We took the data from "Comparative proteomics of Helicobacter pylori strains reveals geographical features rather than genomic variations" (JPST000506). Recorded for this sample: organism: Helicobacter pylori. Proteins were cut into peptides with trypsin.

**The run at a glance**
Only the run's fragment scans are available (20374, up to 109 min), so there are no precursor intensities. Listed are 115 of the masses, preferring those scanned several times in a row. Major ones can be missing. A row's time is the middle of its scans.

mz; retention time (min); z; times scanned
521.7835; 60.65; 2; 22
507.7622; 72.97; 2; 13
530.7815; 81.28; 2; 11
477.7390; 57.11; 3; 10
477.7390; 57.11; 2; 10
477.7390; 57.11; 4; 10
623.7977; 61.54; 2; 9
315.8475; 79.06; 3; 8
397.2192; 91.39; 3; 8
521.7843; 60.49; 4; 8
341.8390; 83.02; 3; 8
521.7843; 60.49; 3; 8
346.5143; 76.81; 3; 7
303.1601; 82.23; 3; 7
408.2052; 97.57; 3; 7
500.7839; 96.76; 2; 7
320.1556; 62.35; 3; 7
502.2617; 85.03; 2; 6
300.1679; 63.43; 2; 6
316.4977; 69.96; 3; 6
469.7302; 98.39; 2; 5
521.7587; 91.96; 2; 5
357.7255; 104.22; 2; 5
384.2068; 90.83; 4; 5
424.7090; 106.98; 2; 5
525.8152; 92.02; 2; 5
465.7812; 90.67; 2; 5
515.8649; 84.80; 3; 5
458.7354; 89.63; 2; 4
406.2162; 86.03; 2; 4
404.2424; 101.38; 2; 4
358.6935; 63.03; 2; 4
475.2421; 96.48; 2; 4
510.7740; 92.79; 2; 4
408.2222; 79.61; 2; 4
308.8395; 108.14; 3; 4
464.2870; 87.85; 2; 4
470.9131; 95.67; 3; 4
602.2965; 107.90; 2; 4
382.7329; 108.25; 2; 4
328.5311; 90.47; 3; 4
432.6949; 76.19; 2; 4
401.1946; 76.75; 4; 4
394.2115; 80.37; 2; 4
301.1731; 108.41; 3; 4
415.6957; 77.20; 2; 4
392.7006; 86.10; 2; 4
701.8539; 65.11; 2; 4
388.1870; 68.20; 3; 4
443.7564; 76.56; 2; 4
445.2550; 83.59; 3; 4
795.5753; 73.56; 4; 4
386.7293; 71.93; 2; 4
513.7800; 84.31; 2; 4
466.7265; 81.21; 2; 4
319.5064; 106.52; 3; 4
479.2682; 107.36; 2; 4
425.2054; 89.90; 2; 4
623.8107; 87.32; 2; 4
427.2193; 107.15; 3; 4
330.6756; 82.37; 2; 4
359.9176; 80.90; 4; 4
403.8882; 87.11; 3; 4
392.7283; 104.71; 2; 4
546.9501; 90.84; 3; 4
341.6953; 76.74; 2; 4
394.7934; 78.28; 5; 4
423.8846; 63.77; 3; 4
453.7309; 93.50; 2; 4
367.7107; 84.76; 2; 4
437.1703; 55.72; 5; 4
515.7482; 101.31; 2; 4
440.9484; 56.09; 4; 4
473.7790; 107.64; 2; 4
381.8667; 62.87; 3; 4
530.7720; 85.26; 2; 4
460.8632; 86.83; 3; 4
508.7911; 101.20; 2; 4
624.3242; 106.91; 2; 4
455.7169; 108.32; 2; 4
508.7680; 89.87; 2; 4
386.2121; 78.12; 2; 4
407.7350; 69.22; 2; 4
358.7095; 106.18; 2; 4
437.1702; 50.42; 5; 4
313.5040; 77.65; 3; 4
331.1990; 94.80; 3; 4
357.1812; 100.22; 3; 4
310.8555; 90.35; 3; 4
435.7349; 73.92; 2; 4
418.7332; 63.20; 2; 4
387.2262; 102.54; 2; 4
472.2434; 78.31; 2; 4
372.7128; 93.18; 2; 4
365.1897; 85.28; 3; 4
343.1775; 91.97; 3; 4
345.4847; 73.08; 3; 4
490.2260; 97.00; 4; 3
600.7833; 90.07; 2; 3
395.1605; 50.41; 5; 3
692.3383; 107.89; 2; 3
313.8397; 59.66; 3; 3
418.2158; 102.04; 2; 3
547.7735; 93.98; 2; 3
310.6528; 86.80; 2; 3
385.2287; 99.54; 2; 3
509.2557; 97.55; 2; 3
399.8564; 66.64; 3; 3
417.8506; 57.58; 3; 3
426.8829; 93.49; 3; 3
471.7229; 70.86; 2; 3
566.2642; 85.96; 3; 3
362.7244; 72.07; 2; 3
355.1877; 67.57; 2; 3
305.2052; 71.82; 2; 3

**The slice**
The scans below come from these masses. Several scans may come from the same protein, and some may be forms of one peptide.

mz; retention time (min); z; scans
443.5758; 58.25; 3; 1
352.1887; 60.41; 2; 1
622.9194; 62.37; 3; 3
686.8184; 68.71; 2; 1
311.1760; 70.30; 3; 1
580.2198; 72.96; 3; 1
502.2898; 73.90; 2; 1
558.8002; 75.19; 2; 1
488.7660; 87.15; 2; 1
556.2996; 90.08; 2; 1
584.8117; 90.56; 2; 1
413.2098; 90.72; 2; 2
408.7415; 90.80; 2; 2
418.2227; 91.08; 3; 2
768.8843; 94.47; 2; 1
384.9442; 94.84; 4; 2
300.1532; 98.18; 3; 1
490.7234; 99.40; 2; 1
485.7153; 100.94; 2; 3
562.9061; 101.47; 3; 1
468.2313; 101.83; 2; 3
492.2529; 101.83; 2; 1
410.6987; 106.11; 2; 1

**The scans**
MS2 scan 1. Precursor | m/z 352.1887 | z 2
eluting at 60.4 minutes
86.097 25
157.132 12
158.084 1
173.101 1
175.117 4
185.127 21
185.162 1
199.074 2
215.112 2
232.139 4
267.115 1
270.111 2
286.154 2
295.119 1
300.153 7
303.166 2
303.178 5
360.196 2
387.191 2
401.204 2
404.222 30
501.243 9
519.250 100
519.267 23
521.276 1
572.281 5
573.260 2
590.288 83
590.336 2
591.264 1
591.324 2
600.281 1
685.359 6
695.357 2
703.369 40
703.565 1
Best candidate: IADTAGR 0.99
Source protein: Large ribosomal subunit protein bL31 (rpmE, P66185)
Assignments: imm(L/I) = 86.097; a(2) = 157.132; y(1) = 175.117; b(2) = 185.127; y(2)-17 = 215.112; y(2) = 232.139; y(3)-17 = 286.154; b(3) = 300.153; y(3) = 303.178; b(4) = 401.204; y(4) = 404.222; y(5)-18 = 501.243; y(5) = 519.250; y(6)-18 = 572.281; y(6)-17 = 573.260; y(6) = 590.288; precursor = 703.369

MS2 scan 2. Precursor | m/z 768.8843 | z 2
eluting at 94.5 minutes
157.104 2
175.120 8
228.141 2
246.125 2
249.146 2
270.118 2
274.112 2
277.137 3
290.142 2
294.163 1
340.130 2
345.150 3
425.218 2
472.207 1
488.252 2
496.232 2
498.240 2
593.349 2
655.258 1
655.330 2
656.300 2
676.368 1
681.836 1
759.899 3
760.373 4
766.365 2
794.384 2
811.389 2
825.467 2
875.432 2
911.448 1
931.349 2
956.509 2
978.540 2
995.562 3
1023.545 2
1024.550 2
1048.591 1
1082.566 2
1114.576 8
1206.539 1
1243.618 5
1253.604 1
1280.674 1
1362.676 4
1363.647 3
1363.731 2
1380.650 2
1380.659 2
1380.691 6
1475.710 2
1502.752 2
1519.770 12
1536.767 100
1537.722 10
Best candidate: RHEGTMVVISHDR 0.99
Source protein: Probable ATP-binding protein YbiT (B0X41_02660, A0AB36KGP9)
Assignments: y(1) = 175.120; b(2)-17 = 277.137; y(2) = 290.142; b(2) = 294.163; y(4)-18 = 496.232; b(12)^2 = 681.836; precursor-17^2 = 760.373; b(7) = 811.389; y(7) = 825.467; y(8) = 956.509; b(9) = 1023.545; y(10) = 1114.576; y(11) = 1243.618; b(12) = 1362.676; y(12)-17 = 1363.647; y(12) = 1380.659; precursor = 1536.767

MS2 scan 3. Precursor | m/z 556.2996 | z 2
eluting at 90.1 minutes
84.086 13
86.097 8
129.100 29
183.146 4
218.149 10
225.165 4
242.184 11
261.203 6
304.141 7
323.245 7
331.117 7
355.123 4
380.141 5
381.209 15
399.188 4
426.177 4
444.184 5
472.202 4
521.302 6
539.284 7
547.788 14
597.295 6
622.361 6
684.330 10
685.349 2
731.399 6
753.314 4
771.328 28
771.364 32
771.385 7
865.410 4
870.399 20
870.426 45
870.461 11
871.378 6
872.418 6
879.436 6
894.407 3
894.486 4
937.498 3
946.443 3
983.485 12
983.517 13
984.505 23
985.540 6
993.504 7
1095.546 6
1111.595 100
Best candidate: KLVSSSEYAK 0.99
Source protein: RNA polymerase sigma factor RpoD (rpoD, Q9ZMY3)
Assignments: imm(L/I) = 86.097; y(2) = 218.149; b(2)-17 = 225.165; b(2) = 242.184; b(3)-18 = 323.245; y(3) = 381.209; precursor-17^2 = 547.788; y(5) = 597.295; y(6) = 684.330; b(7) = 731.399; y(7) = 771.364; y(8) = 870.426; y(9) = 983.517

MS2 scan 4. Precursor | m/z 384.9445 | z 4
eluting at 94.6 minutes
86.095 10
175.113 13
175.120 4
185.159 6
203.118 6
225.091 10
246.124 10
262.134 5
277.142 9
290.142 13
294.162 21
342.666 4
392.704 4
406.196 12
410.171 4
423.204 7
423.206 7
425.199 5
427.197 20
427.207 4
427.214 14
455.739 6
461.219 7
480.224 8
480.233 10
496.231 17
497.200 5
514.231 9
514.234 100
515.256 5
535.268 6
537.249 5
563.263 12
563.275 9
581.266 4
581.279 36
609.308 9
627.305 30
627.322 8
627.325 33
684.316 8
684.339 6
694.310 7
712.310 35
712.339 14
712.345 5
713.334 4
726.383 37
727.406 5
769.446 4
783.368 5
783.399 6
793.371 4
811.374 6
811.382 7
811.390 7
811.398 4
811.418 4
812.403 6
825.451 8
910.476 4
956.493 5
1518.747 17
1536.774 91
The same neutral mass as scan 2, in a different charge state and at about the same time. Shared peaks include scan 2's b(2), b(7), y(1), y(2), y(7) and y(8).
Best candidate: RHEGTMVVISHDR 0.99
Source protein: Probable ATP-binding protein YbiT (B0X41_02660, A0AB36KGP9)
Assignments: imm(L/I) = 86.095; y(1) = 175.120; b(2)-17 = 277.142; y(2) = 290.142; b(2) = 294.162; b(7)^2 = 406.196; y(3)-17 = 410.171; b(3) = 423.206; y(3) = 427.207; b(8)^2 = 455.739; b(4) = 480.233; y(4)-18 = 496.231; y(4) = 514.234; b(5)-18 = 563.263; b(5) = 581.279; y(5)-18 = 609.308; y(5) = 627.322; a(6) = 684.316; b(6)-18 = 694.310; b(6) = 712.310; y(6) = 726.383; b(7)-18 = 793.371; b(7) = 811.390; y(7) = 825.451; y(8) = 956.493

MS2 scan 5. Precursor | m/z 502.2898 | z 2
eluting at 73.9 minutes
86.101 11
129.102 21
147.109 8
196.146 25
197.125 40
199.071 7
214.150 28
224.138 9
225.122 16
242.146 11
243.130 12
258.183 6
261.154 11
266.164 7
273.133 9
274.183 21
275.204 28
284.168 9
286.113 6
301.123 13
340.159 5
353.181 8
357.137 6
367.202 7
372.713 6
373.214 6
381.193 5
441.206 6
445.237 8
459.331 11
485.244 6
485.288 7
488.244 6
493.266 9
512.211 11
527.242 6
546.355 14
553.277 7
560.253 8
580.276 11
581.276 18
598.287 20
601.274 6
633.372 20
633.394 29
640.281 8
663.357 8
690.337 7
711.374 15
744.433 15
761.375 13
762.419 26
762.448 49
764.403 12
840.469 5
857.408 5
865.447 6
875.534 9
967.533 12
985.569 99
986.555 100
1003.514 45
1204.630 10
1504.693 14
Best candidate: QIESSAIKK 0.98
Source protein: RNA polymerase sigma factor RpoD (rpoD, Q9ZMY3)
Assignments: y(1)-18 = 129.102; b(2)-18 = 224.138; b(2)-17 = 225.122; b(2) = 242.146; y(2)-17 = 258.183; y(2) = 275.204; b(3)-18 = 353.181; y(7)-18^2 = 372.713; y(7)-17^2 = 373.214; b(4)-17 = 441.206; y(4) = 459.331; b(5)-18 = 527.242; y(5) = 546.355; b(6)-18 = 598.287; y(6) = 633.394; b(7)-18 = 711.374; y(7)-18 = 744.433; y(7) = 762.448; y(8) = 875.534

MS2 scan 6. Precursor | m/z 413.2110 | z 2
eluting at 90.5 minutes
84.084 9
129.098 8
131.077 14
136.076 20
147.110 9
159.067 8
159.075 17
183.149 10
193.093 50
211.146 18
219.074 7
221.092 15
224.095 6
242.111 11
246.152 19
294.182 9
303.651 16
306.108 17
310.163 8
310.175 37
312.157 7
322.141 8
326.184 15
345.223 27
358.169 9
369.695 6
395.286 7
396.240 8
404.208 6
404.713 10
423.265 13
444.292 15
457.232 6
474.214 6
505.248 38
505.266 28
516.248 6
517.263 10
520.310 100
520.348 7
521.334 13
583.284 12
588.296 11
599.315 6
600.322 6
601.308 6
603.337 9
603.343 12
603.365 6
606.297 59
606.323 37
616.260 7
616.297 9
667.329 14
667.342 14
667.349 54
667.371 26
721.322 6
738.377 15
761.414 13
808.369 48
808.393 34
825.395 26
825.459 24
Best candidate: SAM(ox)PIYK 0.99
Source protein: Triosephosphate isomerase (tpiA, A0A7K1NY68)
Assignments: imm(Y) = 136.076; y(1) = 147.110; b(2) = 159.075; b(3)-64 = 242.111; b(3) = 306.108; y(2) = 310.175; y(6)^2 = 369.695; precursor-18^2 = 404.208; y(3) = 423.265; b(5) = 516.248; y(4) = 520.310; y(5)-64 = 603.343; y(5) = 667.349; y(6) = 738.377

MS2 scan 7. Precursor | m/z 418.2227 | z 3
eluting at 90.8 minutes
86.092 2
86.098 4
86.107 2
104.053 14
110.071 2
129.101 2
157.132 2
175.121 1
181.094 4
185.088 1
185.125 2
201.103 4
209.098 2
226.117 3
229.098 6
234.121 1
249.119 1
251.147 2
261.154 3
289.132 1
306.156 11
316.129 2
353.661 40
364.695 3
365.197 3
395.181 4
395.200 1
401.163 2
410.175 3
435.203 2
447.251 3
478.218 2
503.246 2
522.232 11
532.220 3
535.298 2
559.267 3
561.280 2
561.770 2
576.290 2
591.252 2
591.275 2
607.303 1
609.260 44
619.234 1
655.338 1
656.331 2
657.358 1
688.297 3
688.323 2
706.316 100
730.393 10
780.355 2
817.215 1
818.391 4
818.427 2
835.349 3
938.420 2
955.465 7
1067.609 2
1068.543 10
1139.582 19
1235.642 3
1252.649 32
Best candidate: IALHNQESVNK 0.99
Source protein: a variant or close relative of site-specific DNA-methyltransferase (adenine-specific) (AA973_02425, A0A1A9H808)
Assignments: imm(L/I) = 86.098; imm(H) = 110.071; y(1)-18 = 129.101; a(2) = 157.132; b(2) = 185.125; y(2) = 261.154; b(7)-17^2 = 395.200; y(4) = 447.251; y(5)-17 = 559.267; y(10)-18^2 = 561.280; y(10)-17^2 = 561.770; y(5) = 576.290; y(7) = 818.391; y(8)-17 = 938.420; y(8) = 955.465; y(9) = 1068.543; y(10) = 1139.582; precursor = 1252.649
Likely interfering peptide: MPSSEMR, charge 2, m/z 419.18; its peaks: b(2) = 229.098; y(2) = 306.156; b(3) = 316.129; y(4) = 522.232; y(5) = 609.260; y(6) = 706.316

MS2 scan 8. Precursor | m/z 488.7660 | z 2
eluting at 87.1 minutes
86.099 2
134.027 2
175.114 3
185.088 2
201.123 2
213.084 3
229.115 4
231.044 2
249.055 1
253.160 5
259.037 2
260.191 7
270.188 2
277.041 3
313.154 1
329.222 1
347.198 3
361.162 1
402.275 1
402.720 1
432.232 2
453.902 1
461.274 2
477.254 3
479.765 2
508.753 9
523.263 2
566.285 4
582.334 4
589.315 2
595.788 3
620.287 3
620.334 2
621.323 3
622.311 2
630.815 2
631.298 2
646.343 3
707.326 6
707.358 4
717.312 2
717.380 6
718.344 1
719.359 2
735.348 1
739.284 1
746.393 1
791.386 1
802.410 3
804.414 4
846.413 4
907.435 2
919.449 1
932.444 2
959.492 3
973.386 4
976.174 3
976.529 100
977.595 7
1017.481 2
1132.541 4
Best candidate: LRSPQYGR 0.90
Source protein: RNA polymerase sigma factor RpoD (rpoD, Q9ZMY3)
Assignments: imm(L/I) = 86.099; b(2) = 270.188; y(7)^2 = 432.232; precursor-18^2 = 479.765; y(4) = 523.263; b(5) = 582.334; y(6) = 707.358; b(7) = 802.410; y(7)-17 = 846.413; precursor = 976.529

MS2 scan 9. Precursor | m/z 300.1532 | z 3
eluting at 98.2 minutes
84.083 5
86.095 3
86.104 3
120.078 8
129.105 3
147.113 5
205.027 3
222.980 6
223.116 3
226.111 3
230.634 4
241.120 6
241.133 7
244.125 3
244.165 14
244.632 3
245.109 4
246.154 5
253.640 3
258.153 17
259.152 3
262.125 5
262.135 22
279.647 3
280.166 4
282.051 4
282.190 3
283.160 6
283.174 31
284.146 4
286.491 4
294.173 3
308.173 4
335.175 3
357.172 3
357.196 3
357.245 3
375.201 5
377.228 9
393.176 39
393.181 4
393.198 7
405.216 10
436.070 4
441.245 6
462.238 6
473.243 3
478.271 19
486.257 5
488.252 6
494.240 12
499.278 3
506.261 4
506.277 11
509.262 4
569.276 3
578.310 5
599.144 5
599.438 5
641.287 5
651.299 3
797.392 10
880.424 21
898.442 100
Best candidate: TRFTMDK 0.98
Source protein: Valine--tRNA ligase (valS, A0A7K1P145)
Assignments: imm(F) = 120.078; y(1) = 147.113; b(2)-17 = 241.133; y(2)-18 = 244.125; b(4)-18^2 = 244.632; y(2)-17 = 245.109; b(4)^2 = 253.640; b(2) = 258.153; y(2) = 262.135; a(3) = 377.228; y(3) = 393.181; b(4) = 506.277; y(5) = 641.287; y(6) = 797.392; precursor = 898.442

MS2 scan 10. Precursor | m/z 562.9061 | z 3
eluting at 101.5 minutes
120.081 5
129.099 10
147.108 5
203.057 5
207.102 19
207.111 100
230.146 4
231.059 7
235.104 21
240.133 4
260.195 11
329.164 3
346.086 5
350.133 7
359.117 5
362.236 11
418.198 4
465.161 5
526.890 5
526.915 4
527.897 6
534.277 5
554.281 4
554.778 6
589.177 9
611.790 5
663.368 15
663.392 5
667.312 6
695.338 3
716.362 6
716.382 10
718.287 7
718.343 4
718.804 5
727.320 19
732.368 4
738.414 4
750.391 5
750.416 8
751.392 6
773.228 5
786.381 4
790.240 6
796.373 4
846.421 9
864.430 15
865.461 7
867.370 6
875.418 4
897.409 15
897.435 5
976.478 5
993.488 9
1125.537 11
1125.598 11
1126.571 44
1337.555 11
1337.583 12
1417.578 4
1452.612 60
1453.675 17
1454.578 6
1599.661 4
Best candidate: SFDDDNENSVSDSKK 0.99
Source protein: a variant or close relative of RNA polymerase sigma factor RpoD (rpoD, Q9ZMY3)
Assignments: imm(F) = 120.081; a(2) = 207.111; internal DD = 231.059; b(2) = 235.104; internal DDD = 346.086; b(3) = 350.133; internal DNE = 359.117; y(3) = 362.236; b(4) = 465.161; y(11)^2 = 611.790; y(6) = 663.368; y(13)-17^2 = 718.287; y(7) = 750.391; y(8)-18 = 846.421; y(8) = 864.430; y(9) = 993.488; y(12) = 1337.583; y(13) = 1452.612; y(14) = 1599.661

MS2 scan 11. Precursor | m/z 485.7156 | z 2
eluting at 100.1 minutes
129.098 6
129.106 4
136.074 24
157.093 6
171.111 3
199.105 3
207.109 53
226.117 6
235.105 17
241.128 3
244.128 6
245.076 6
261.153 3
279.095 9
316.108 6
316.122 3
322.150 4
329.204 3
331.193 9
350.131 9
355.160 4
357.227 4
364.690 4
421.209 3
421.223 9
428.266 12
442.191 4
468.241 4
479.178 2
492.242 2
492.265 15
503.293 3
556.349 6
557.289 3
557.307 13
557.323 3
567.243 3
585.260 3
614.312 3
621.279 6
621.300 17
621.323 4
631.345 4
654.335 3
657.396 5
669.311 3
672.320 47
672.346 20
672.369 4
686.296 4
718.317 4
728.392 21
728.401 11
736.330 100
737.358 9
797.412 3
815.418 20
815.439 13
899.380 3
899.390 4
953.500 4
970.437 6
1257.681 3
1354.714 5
Best candidate: AYDEAVM(ox)R 0.99
Source protein: Thiaminase II (tenA, A0AAE7APS5)
Assignments: imm(Y) = 136.074; b(2) = 235.105; y(2) = 322.150; b(3) = 350.131; y(3) = 421.223; b(4) = 479.178; y(4) = 492.265; y(5) = 621.300; y(6)-18 = 718.317; y(6) = 736.330; y(7) = 899.390

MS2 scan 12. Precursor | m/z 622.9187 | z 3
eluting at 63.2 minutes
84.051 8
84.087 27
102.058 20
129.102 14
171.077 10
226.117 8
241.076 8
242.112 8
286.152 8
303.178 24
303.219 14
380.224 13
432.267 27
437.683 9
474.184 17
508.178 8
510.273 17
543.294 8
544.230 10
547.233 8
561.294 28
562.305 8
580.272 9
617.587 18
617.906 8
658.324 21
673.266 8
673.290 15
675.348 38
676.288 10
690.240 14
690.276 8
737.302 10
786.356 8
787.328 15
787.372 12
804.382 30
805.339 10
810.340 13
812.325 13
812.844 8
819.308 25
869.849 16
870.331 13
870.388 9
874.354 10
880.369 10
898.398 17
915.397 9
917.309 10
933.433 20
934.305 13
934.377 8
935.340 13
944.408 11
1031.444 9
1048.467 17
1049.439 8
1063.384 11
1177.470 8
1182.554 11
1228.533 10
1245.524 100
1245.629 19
Best candidate: KDDDSEEDEENEERK 0.99
Source protein: RNA polymerase sigma factor RpoD (rpoD, Q9ZMY3)
Assignments: y(1)-18 = 129.102; b(3)-18^2 = 171.077; b(2)-18 = 226.117; y(2) = 303.219; y(3) = 432.267; b(4) = 474.184; y(4)-18 = 543.294; y(4) = 561.294; y(5)-17 = 658.324; y(5) = 675.348; b(6) = 690.276; y(6)-17 = 787.372; y(6) = 804.382; y(13)^2 = 812.325; b(7) = 819.308; y(14)^2 = 869.849; b(8)-17 = 917.309; y(7) = 933.433; y(8)-17 = 1031.444; y(8) = 1048.467; b(9) = 1063.384

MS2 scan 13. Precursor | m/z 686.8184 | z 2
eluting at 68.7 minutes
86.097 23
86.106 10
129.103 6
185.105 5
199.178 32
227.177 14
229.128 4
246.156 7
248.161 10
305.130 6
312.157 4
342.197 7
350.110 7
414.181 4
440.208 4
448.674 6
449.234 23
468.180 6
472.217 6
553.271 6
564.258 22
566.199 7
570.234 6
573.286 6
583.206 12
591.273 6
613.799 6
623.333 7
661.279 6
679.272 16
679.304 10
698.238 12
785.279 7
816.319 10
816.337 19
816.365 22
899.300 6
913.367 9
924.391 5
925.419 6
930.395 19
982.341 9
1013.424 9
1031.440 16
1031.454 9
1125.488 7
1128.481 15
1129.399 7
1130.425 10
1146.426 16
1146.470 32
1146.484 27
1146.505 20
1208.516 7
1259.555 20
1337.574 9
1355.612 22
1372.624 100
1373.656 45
Best candidate: IIDTNHDDSNTK 0.99
Source protein: 6-phosphogluconolactonase (pgl, A0AAD1DCH5)
Assignments: imm(L/I) = 86.097; y(1)-18 = 129.103; a(2) = 199.178; b(2) = 227.177; y(2) = 248.161; b(3) = 342.197; y(4) = 449.234; y(5) = 564.258; y(6)-18 = 661.279; y(7) = 816.337; y(8)-17 = 913.367; b(8) = 924.391; y(8) = 930.395; y(9)-18 = 1013.424; y(9) = 1031.440; b(10) = 1125.488; y(10) = 1146.470; b(11)-18 = 1208.516; y(11) = 1259.555

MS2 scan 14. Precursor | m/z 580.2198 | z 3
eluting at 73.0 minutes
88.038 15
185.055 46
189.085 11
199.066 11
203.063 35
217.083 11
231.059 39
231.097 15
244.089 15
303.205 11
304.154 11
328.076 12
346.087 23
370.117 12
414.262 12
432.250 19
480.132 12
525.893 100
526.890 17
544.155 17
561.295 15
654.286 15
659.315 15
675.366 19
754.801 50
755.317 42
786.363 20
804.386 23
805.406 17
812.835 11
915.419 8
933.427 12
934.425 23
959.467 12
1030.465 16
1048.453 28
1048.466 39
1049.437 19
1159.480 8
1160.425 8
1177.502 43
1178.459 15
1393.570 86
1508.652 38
Relative to scan 12, this peptide measures about 128.10 Da lighter. Recurring here: that scan's y(4), y(6), y(7) and y(8). Moved by the same mass: that scan's b(4) to 346.087 (b(3) here).
Best candidate: DDDSEEDEENEERK 0.99
Source protein: RNA polymerase sigma factor RpoD (rpoD, Q9ZMY3)
Assignments: a(1) = 88.038; internal SE-28 = 189.085; a(2) = 203.063; internal SE = 217.083; b(2) = 231.059; b(3)-18 = 328.076; b(3) = 346.087; y(3) = 432.250; b(5)-18 = 544.155; y(4) = 561.295; y(12)^2 = 754.801; y(6)-18 = 786.363; y(6) = 804.386; y(7)-18 = 915.419; y(7) = 933.427; y(8) = 1048.453; y(9)-18 = 1159.480; y(9) = 1177.502; y(11) = 1393.570

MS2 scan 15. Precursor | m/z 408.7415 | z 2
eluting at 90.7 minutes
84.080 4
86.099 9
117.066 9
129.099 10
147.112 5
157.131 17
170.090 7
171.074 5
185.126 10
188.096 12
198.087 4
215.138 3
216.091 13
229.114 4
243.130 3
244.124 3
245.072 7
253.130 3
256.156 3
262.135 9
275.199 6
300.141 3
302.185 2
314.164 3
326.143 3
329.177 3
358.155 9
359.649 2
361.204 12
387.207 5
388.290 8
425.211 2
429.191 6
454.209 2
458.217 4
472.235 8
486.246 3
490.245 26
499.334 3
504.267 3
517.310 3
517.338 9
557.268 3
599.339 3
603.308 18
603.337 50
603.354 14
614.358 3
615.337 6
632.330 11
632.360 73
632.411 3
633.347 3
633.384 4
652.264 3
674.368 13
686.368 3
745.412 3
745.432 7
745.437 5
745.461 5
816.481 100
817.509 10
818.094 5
Best candidate: ALDELKK 0.60 or AIDELKK 0.30
Leucine and isoleucine cannot be told apart here.
Source protein: Signal recognition particle protein (ffh, Q9ZK62) (or a close relative)
Assignments under the best match: imm(K-17) = 84.080; imm(L/I) = 86.099; y(1) = 147.112; a(2) = 157.131; b(2) = 185.126; y(3) = 388.290; b(4) = 429.191; y(4)-18 = 499.334; y(4) = 517.338; y(5)-18 = 614.358; y(5)-17 = 615.337; y(5) = 632.360; y(6) = 745.437; precursor = 816.481

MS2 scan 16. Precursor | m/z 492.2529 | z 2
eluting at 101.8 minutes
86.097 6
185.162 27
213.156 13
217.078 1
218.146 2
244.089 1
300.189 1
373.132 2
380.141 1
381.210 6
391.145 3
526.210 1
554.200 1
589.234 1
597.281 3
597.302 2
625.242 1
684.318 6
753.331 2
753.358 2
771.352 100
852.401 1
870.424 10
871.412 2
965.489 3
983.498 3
Compared with scan 3, the neutral mass is about 128.09 Da lighter. Shared peaks include scan 3's y(2), y(3), y(5), y(6), y(7) and y(8).
Best candidate: LVSSSEYAK 0.99
Source protein: RNA polymerase sigma factor RpoD (rpoD, Q9ZMY3)
Assignments: imm(L/I) = 86.097; a(2) = 185.162; b(2) = 213.156; internal SE = 217.078; y(2) = 218.146; b(3) = 300.189; internal SEY = 380.141; y(3) = 381.210; internal SSSE = 391.145; y(5) = 597.281; y(6) = 684.318; y(7)-18 = 753.331; y(7) = 771.352; y(8)-18 = 852.401; y(8) = 870.424; precursor = 983.498

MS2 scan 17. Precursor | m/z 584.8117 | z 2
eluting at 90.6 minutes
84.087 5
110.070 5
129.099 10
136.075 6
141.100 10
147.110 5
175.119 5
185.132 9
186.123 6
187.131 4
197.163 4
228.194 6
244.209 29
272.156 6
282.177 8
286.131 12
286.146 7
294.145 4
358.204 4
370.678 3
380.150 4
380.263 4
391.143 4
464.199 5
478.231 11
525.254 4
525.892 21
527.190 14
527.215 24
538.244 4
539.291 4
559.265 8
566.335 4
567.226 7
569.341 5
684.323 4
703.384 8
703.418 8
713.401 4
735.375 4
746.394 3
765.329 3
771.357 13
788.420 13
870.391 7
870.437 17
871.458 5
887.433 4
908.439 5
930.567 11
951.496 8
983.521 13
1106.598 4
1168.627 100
Against scan 3, this peptide measures about 57.02 Da heavier. The peaks in common include that scan's y(6), y(7), y(8) and y(9). Moved by the same mass: that scan's b(7) to 788.420.
Best candidate: (cam)-KLVSSSEYAK 0.60 or K(cam)LVSSSEYAK 0.25
These differ only in where the modification sits.
Source protein: RNA polymerase sigma factor RpoD (rpoD, Q9ZMY3)
Assignments under the best match: imm(Y) = 136.075; y(1) = 147.110; b(1) = 186.123; b(2)-17 = 282.177; b(3)-18 = 380.263; y(6) = 684.323; y(7) = 771.357; b(7) = 788.420; y(8) = 870.437; b(8) = 951.496; y(9) = 983.521; precursor = 1168.627

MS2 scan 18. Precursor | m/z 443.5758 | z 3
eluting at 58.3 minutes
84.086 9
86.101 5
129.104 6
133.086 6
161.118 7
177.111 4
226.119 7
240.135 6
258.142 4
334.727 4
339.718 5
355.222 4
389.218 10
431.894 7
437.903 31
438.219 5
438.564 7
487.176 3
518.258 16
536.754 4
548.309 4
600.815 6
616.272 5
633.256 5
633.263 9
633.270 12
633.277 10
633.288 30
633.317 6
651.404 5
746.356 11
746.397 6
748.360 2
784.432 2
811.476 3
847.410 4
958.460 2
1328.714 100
Best candidate: KKPQTLDENQK 0.99
Source protein: Cell division protein FstH (CV728_05950, A0A518YG46)
Assignments: b(2)^2 = 129.104; y(2)-17 = 258.142; b(6)-18^2 = 339.718; y(3) = 389.218; precursor-17^3 = 437.903; y(4) = 518.258; y(10)^2 = 600.815; y(5) = 633.288; y(6) = 746.356; b(7) = 811.476; y(7) = 847.410; y(8)-17 = 958.460; precursor = 1328.714

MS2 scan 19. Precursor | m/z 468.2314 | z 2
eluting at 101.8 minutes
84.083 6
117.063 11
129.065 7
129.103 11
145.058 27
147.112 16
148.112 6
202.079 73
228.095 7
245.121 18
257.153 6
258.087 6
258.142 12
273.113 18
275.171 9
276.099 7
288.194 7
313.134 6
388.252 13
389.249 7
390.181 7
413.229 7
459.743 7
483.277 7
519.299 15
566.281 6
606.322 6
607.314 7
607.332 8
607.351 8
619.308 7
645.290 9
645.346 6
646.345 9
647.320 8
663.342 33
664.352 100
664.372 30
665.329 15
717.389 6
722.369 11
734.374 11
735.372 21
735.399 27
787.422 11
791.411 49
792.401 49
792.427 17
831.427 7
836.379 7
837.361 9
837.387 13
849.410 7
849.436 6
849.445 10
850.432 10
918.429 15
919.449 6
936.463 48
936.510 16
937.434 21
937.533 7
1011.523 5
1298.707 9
Best candidate: SGGAGSMLQK 0.90 or SGGAGAM(ox)LQK 0.05
More than one peptide fits the precursor and some of the fragments.
Source protein: a variant or close relative of Outer membrane protein (BB406_03575, A0AAE5NYF9)
Assignments under the best match: a(2) = 117.063; b(2) = 145.058; y(1) = 147.112; b(3) = 202.079; a(4) = 245.121; internal GSM-18 = 258.087; y(2)-17 = 258.142; b(4) = 273.113; y(2) = 275.171; internal GSM = 276.099; y(3) = 388.252; y(4) = 519.299; y(5) = 606.322; y(6)-18 = 645.346; y(6) = 663.342; y(7) = 734.374; y(8) = 791.411

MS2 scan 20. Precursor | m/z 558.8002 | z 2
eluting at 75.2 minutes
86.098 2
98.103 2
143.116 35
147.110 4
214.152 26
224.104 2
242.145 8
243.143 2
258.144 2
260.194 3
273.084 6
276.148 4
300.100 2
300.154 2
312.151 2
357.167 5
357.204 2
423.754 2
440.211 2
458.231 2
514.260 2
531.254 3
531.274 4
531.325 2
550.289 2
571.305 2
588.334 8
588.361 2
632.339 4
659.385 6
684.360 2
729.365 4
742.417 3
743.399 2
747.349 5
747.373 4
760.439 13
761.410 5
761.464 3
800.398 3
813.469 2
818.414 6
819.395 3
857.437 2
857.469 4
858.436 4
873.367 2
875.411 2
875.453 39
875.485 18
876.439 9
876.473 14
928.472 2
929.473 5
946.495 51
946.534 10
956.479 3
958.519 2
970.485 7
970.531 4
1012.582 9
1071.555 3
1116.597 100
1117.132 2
Best candidate: (cam)-IADTAGRVEK 0.80 or none of these 0.20
Source protein: Large ribosomal subunit protein bL31 (rpmE, P66185), if the peptide is right
Assignments: imm(L/I) = 86.098; a(1) = 143.116; y(1) = 147.110; a(2) = 214.152; b(2) = 242.145; y(2)-18 = 258.144; b(4)-18 = 440.211; b(4) = 458.231; y(4) = 531.325; precursor-17^2 = 550.289; y(6) = 659.385; y(7)-18 = 742.417; y(7)-17 = 743.399; y(7) = 760.439; y(8)-18 = 857.437; y(8)-17 = 858.436; y(8) = 875.453; y(9)-18 = 928.472; y(9)-17 = 929.473; y(9) = 946.495; b(9) = 970.485; precursor = 1116.597

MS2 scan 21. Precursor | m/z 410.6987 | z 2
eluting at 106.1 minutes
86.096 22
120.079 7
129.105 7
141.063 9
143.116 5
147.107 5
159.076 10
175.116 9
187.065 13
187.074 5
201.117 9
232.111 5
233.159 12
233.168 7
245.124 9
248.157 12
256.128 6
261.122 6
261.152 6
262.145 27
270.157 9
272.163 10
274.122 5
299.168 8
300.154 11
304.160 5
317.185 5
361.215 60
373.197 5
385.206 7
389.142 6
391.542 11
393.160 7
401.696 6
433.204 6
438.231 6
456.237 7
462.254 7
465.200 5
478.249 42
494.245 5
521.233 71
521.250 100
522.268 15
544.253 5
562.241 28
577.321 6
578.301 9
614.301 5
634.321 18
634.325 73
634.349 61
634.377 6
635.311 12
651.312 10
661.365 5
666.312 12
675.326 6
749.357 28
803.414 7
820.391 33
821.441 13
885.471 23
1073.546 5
Best candidate: ADLC(cam)VSR 0.98
Source protein: UDP-N-acetylglucosamine--N-acetylmuramyl-(pentapeptide) pyrophosphoryl-undecaprenol N-acetylglucosamine transferase (murG, A0A4Y4XKZ8)
Assignments: imm(L/I) = 86.096; a(2) = 159.076; y(1) = 175.116; b(2) = 187.074; y(2)-17 = 245.124; y(2) = 262.145; a(3) = 272.163; b(3) = 300.154; y(3) = 361.215; precursor-18^2 = 401.696; y(4) = 521.250; y(5) = 634.325; y(6) = 749.357; precursor = 820.391

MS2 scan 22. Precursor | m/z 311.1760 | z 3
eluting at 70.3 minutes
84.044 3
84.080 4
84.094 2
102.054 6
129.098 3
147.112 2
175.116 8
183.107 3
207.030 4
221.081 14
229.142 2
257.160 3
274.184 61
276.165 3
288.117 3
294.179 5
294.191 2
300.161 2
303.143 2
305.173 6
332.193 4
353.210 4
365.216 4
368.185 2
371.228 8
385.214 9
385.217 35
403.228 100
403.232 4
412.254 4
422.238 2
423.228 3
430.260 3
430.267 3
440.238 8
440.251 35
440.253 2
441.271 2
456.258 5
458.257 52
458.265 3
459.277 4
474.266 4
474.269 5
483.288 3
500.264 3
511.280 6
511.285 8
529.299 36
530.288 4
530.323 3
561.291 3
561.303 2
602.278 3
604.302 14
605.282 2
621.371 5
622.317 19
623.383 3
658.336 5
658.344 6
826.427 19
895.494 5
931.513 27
Best candidate: KIESAEVR 0.98
Source protein: Probable ATP-binding protein YbiT (B0X41_02660, A0AB36KGP9)
Assignments: imm(E-18) = 84.044; imm(K-17) = 84.080; imm(E) = 102.054; y(1) = 175.116; y(2)-17 = 257.160; y(2) = 274.184; internal ESA = 288.117; precursor-18^3 = 305.173; b(3) = 371.228; y(3)-18 = 385.217; y(3) = 403.228; a(4) = 430.267; b(4)-18 = 440.251; y(4)-18 = 456.258; b(4) = 458.265; y(4) = 474.266; b(5)-18 = 511.285; b(5) = 529.299; y(5) = 561.303; b(6) = 658.344; precursor = 931.513

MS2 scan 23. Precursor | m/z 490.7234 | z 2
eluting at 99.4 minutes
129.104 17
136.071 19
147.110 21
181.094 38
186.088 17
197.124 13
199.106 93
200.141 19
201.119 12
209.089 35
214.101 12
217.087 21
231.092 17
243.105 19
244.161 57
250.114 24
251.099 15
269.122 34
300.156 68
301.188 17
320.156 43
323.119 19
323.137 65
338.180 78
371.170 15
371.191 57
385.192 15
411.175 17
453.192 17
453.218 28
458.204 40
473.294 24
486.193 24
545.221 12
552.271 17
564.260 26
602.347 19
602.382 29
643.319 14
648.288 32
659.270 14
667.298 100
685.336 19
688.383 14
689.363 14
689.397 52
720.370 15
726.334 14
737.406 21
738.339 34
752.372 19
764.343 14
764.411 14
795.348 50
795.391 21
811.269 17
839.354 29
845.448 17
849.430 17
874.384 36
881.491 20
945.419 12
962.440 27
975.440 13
Best candidate: ANGADVDYR 0.99
Source protein: Outer membrane protein (BB406_03575, A0AAE5NYF9)
Assignments: b(2) = 186.088; b(3) = 243.105; y(2) = 338.180; y(3) = 453.218; y(4) = 552.271; y(5) = 667.298; y(6) = 738.339; y(7) = 795.348

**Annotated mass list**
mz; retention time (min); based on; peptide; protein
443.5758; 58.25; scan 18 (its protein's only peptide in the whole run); KKPQTLDENQK; Cell division protein FstH (A0A518YG46) (rests on one peptide)
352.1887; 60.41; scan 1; IADTAGR; rpmE
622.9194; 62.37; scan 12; KDDDSEEDEENEERK; rpoD
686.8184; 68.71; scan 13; IIDTNHDDSNTK; pgl
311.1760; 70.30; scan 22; KIESAEVR; Probable ATP-binding protein YbiT (A0AB36KGP9)
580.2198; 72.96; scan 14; DDDSEEDEENEERK; rpoD
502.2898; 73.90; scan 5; QIESSAIKK; rpoD
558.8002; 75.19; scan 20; (cam)-IADTAGRVEK (uncertain); rpmE, if the peptide is right
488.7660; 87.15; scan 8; LRSPQYGR; rpoD
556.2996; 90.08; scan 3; KLVSSSEYAK; rpoD
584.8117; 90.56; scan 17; (cam)-KLVSSSEYAK (site uncertain); rpoD
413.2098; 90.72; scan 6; SAM(ox)PIYK; tpiA
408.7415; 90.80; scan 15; ALDELKK (I or L uncertain); ffh (or a close relative)
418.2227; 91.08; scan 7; IALHNQESVNK; a variant or close relative of site-specific DNA-methyltransferase (adenine-specific) (A0A1A9H808)
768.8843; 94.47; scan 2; RHEGTMVVISHDR; Probable ATP-binding protein YbiT (A0AB36KGP9)
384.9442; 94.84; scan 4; RHEGTMVVISHDR; Probable ATP-binding protein YbiT (A0AB36KGP9)
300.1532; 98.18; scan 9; TRFTMDK; valS
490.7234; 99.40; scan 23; ANGADVDYR; Outer membrane protein (A0AAE5NYF9)
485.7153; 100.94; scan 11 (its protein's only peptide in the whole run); AYDEAVM(ox)R; tenA (rests on one peptide)
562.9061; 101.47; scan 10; SFDDDNENSVSDSKK; a variant or close relative of rpoD
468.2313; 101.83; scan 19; SGGAGSMLQK; a variant or close relative of Outer membrane protein (A0AAE5NYF9)
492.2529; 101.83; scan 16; LVSSSEYAK; rpoD
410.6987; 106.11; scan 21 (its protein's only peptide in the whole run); ADLC(cam)VSR; murG (rests on one peptide)

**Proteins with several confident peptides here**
- Scans 2, 4 and 22: 2 peptides of Probable ATP-binding protein YbiT (B0X41_02660, A0AB36KGP9). These scans cover residues 202-214 and 413-420 of its 533 residues.
- Scans 3, 5, 8, 10, 12, 14, 16 and 17: 7 peptides of RNA polymerase sigma factor RpoD (rpoD, Q9ZMY3) or of its close relatives.
- Scans 19 and 23: 2 peptides of Outer membrane protein (BB406_03575, A0AAE5NYF9) or of its close relatives.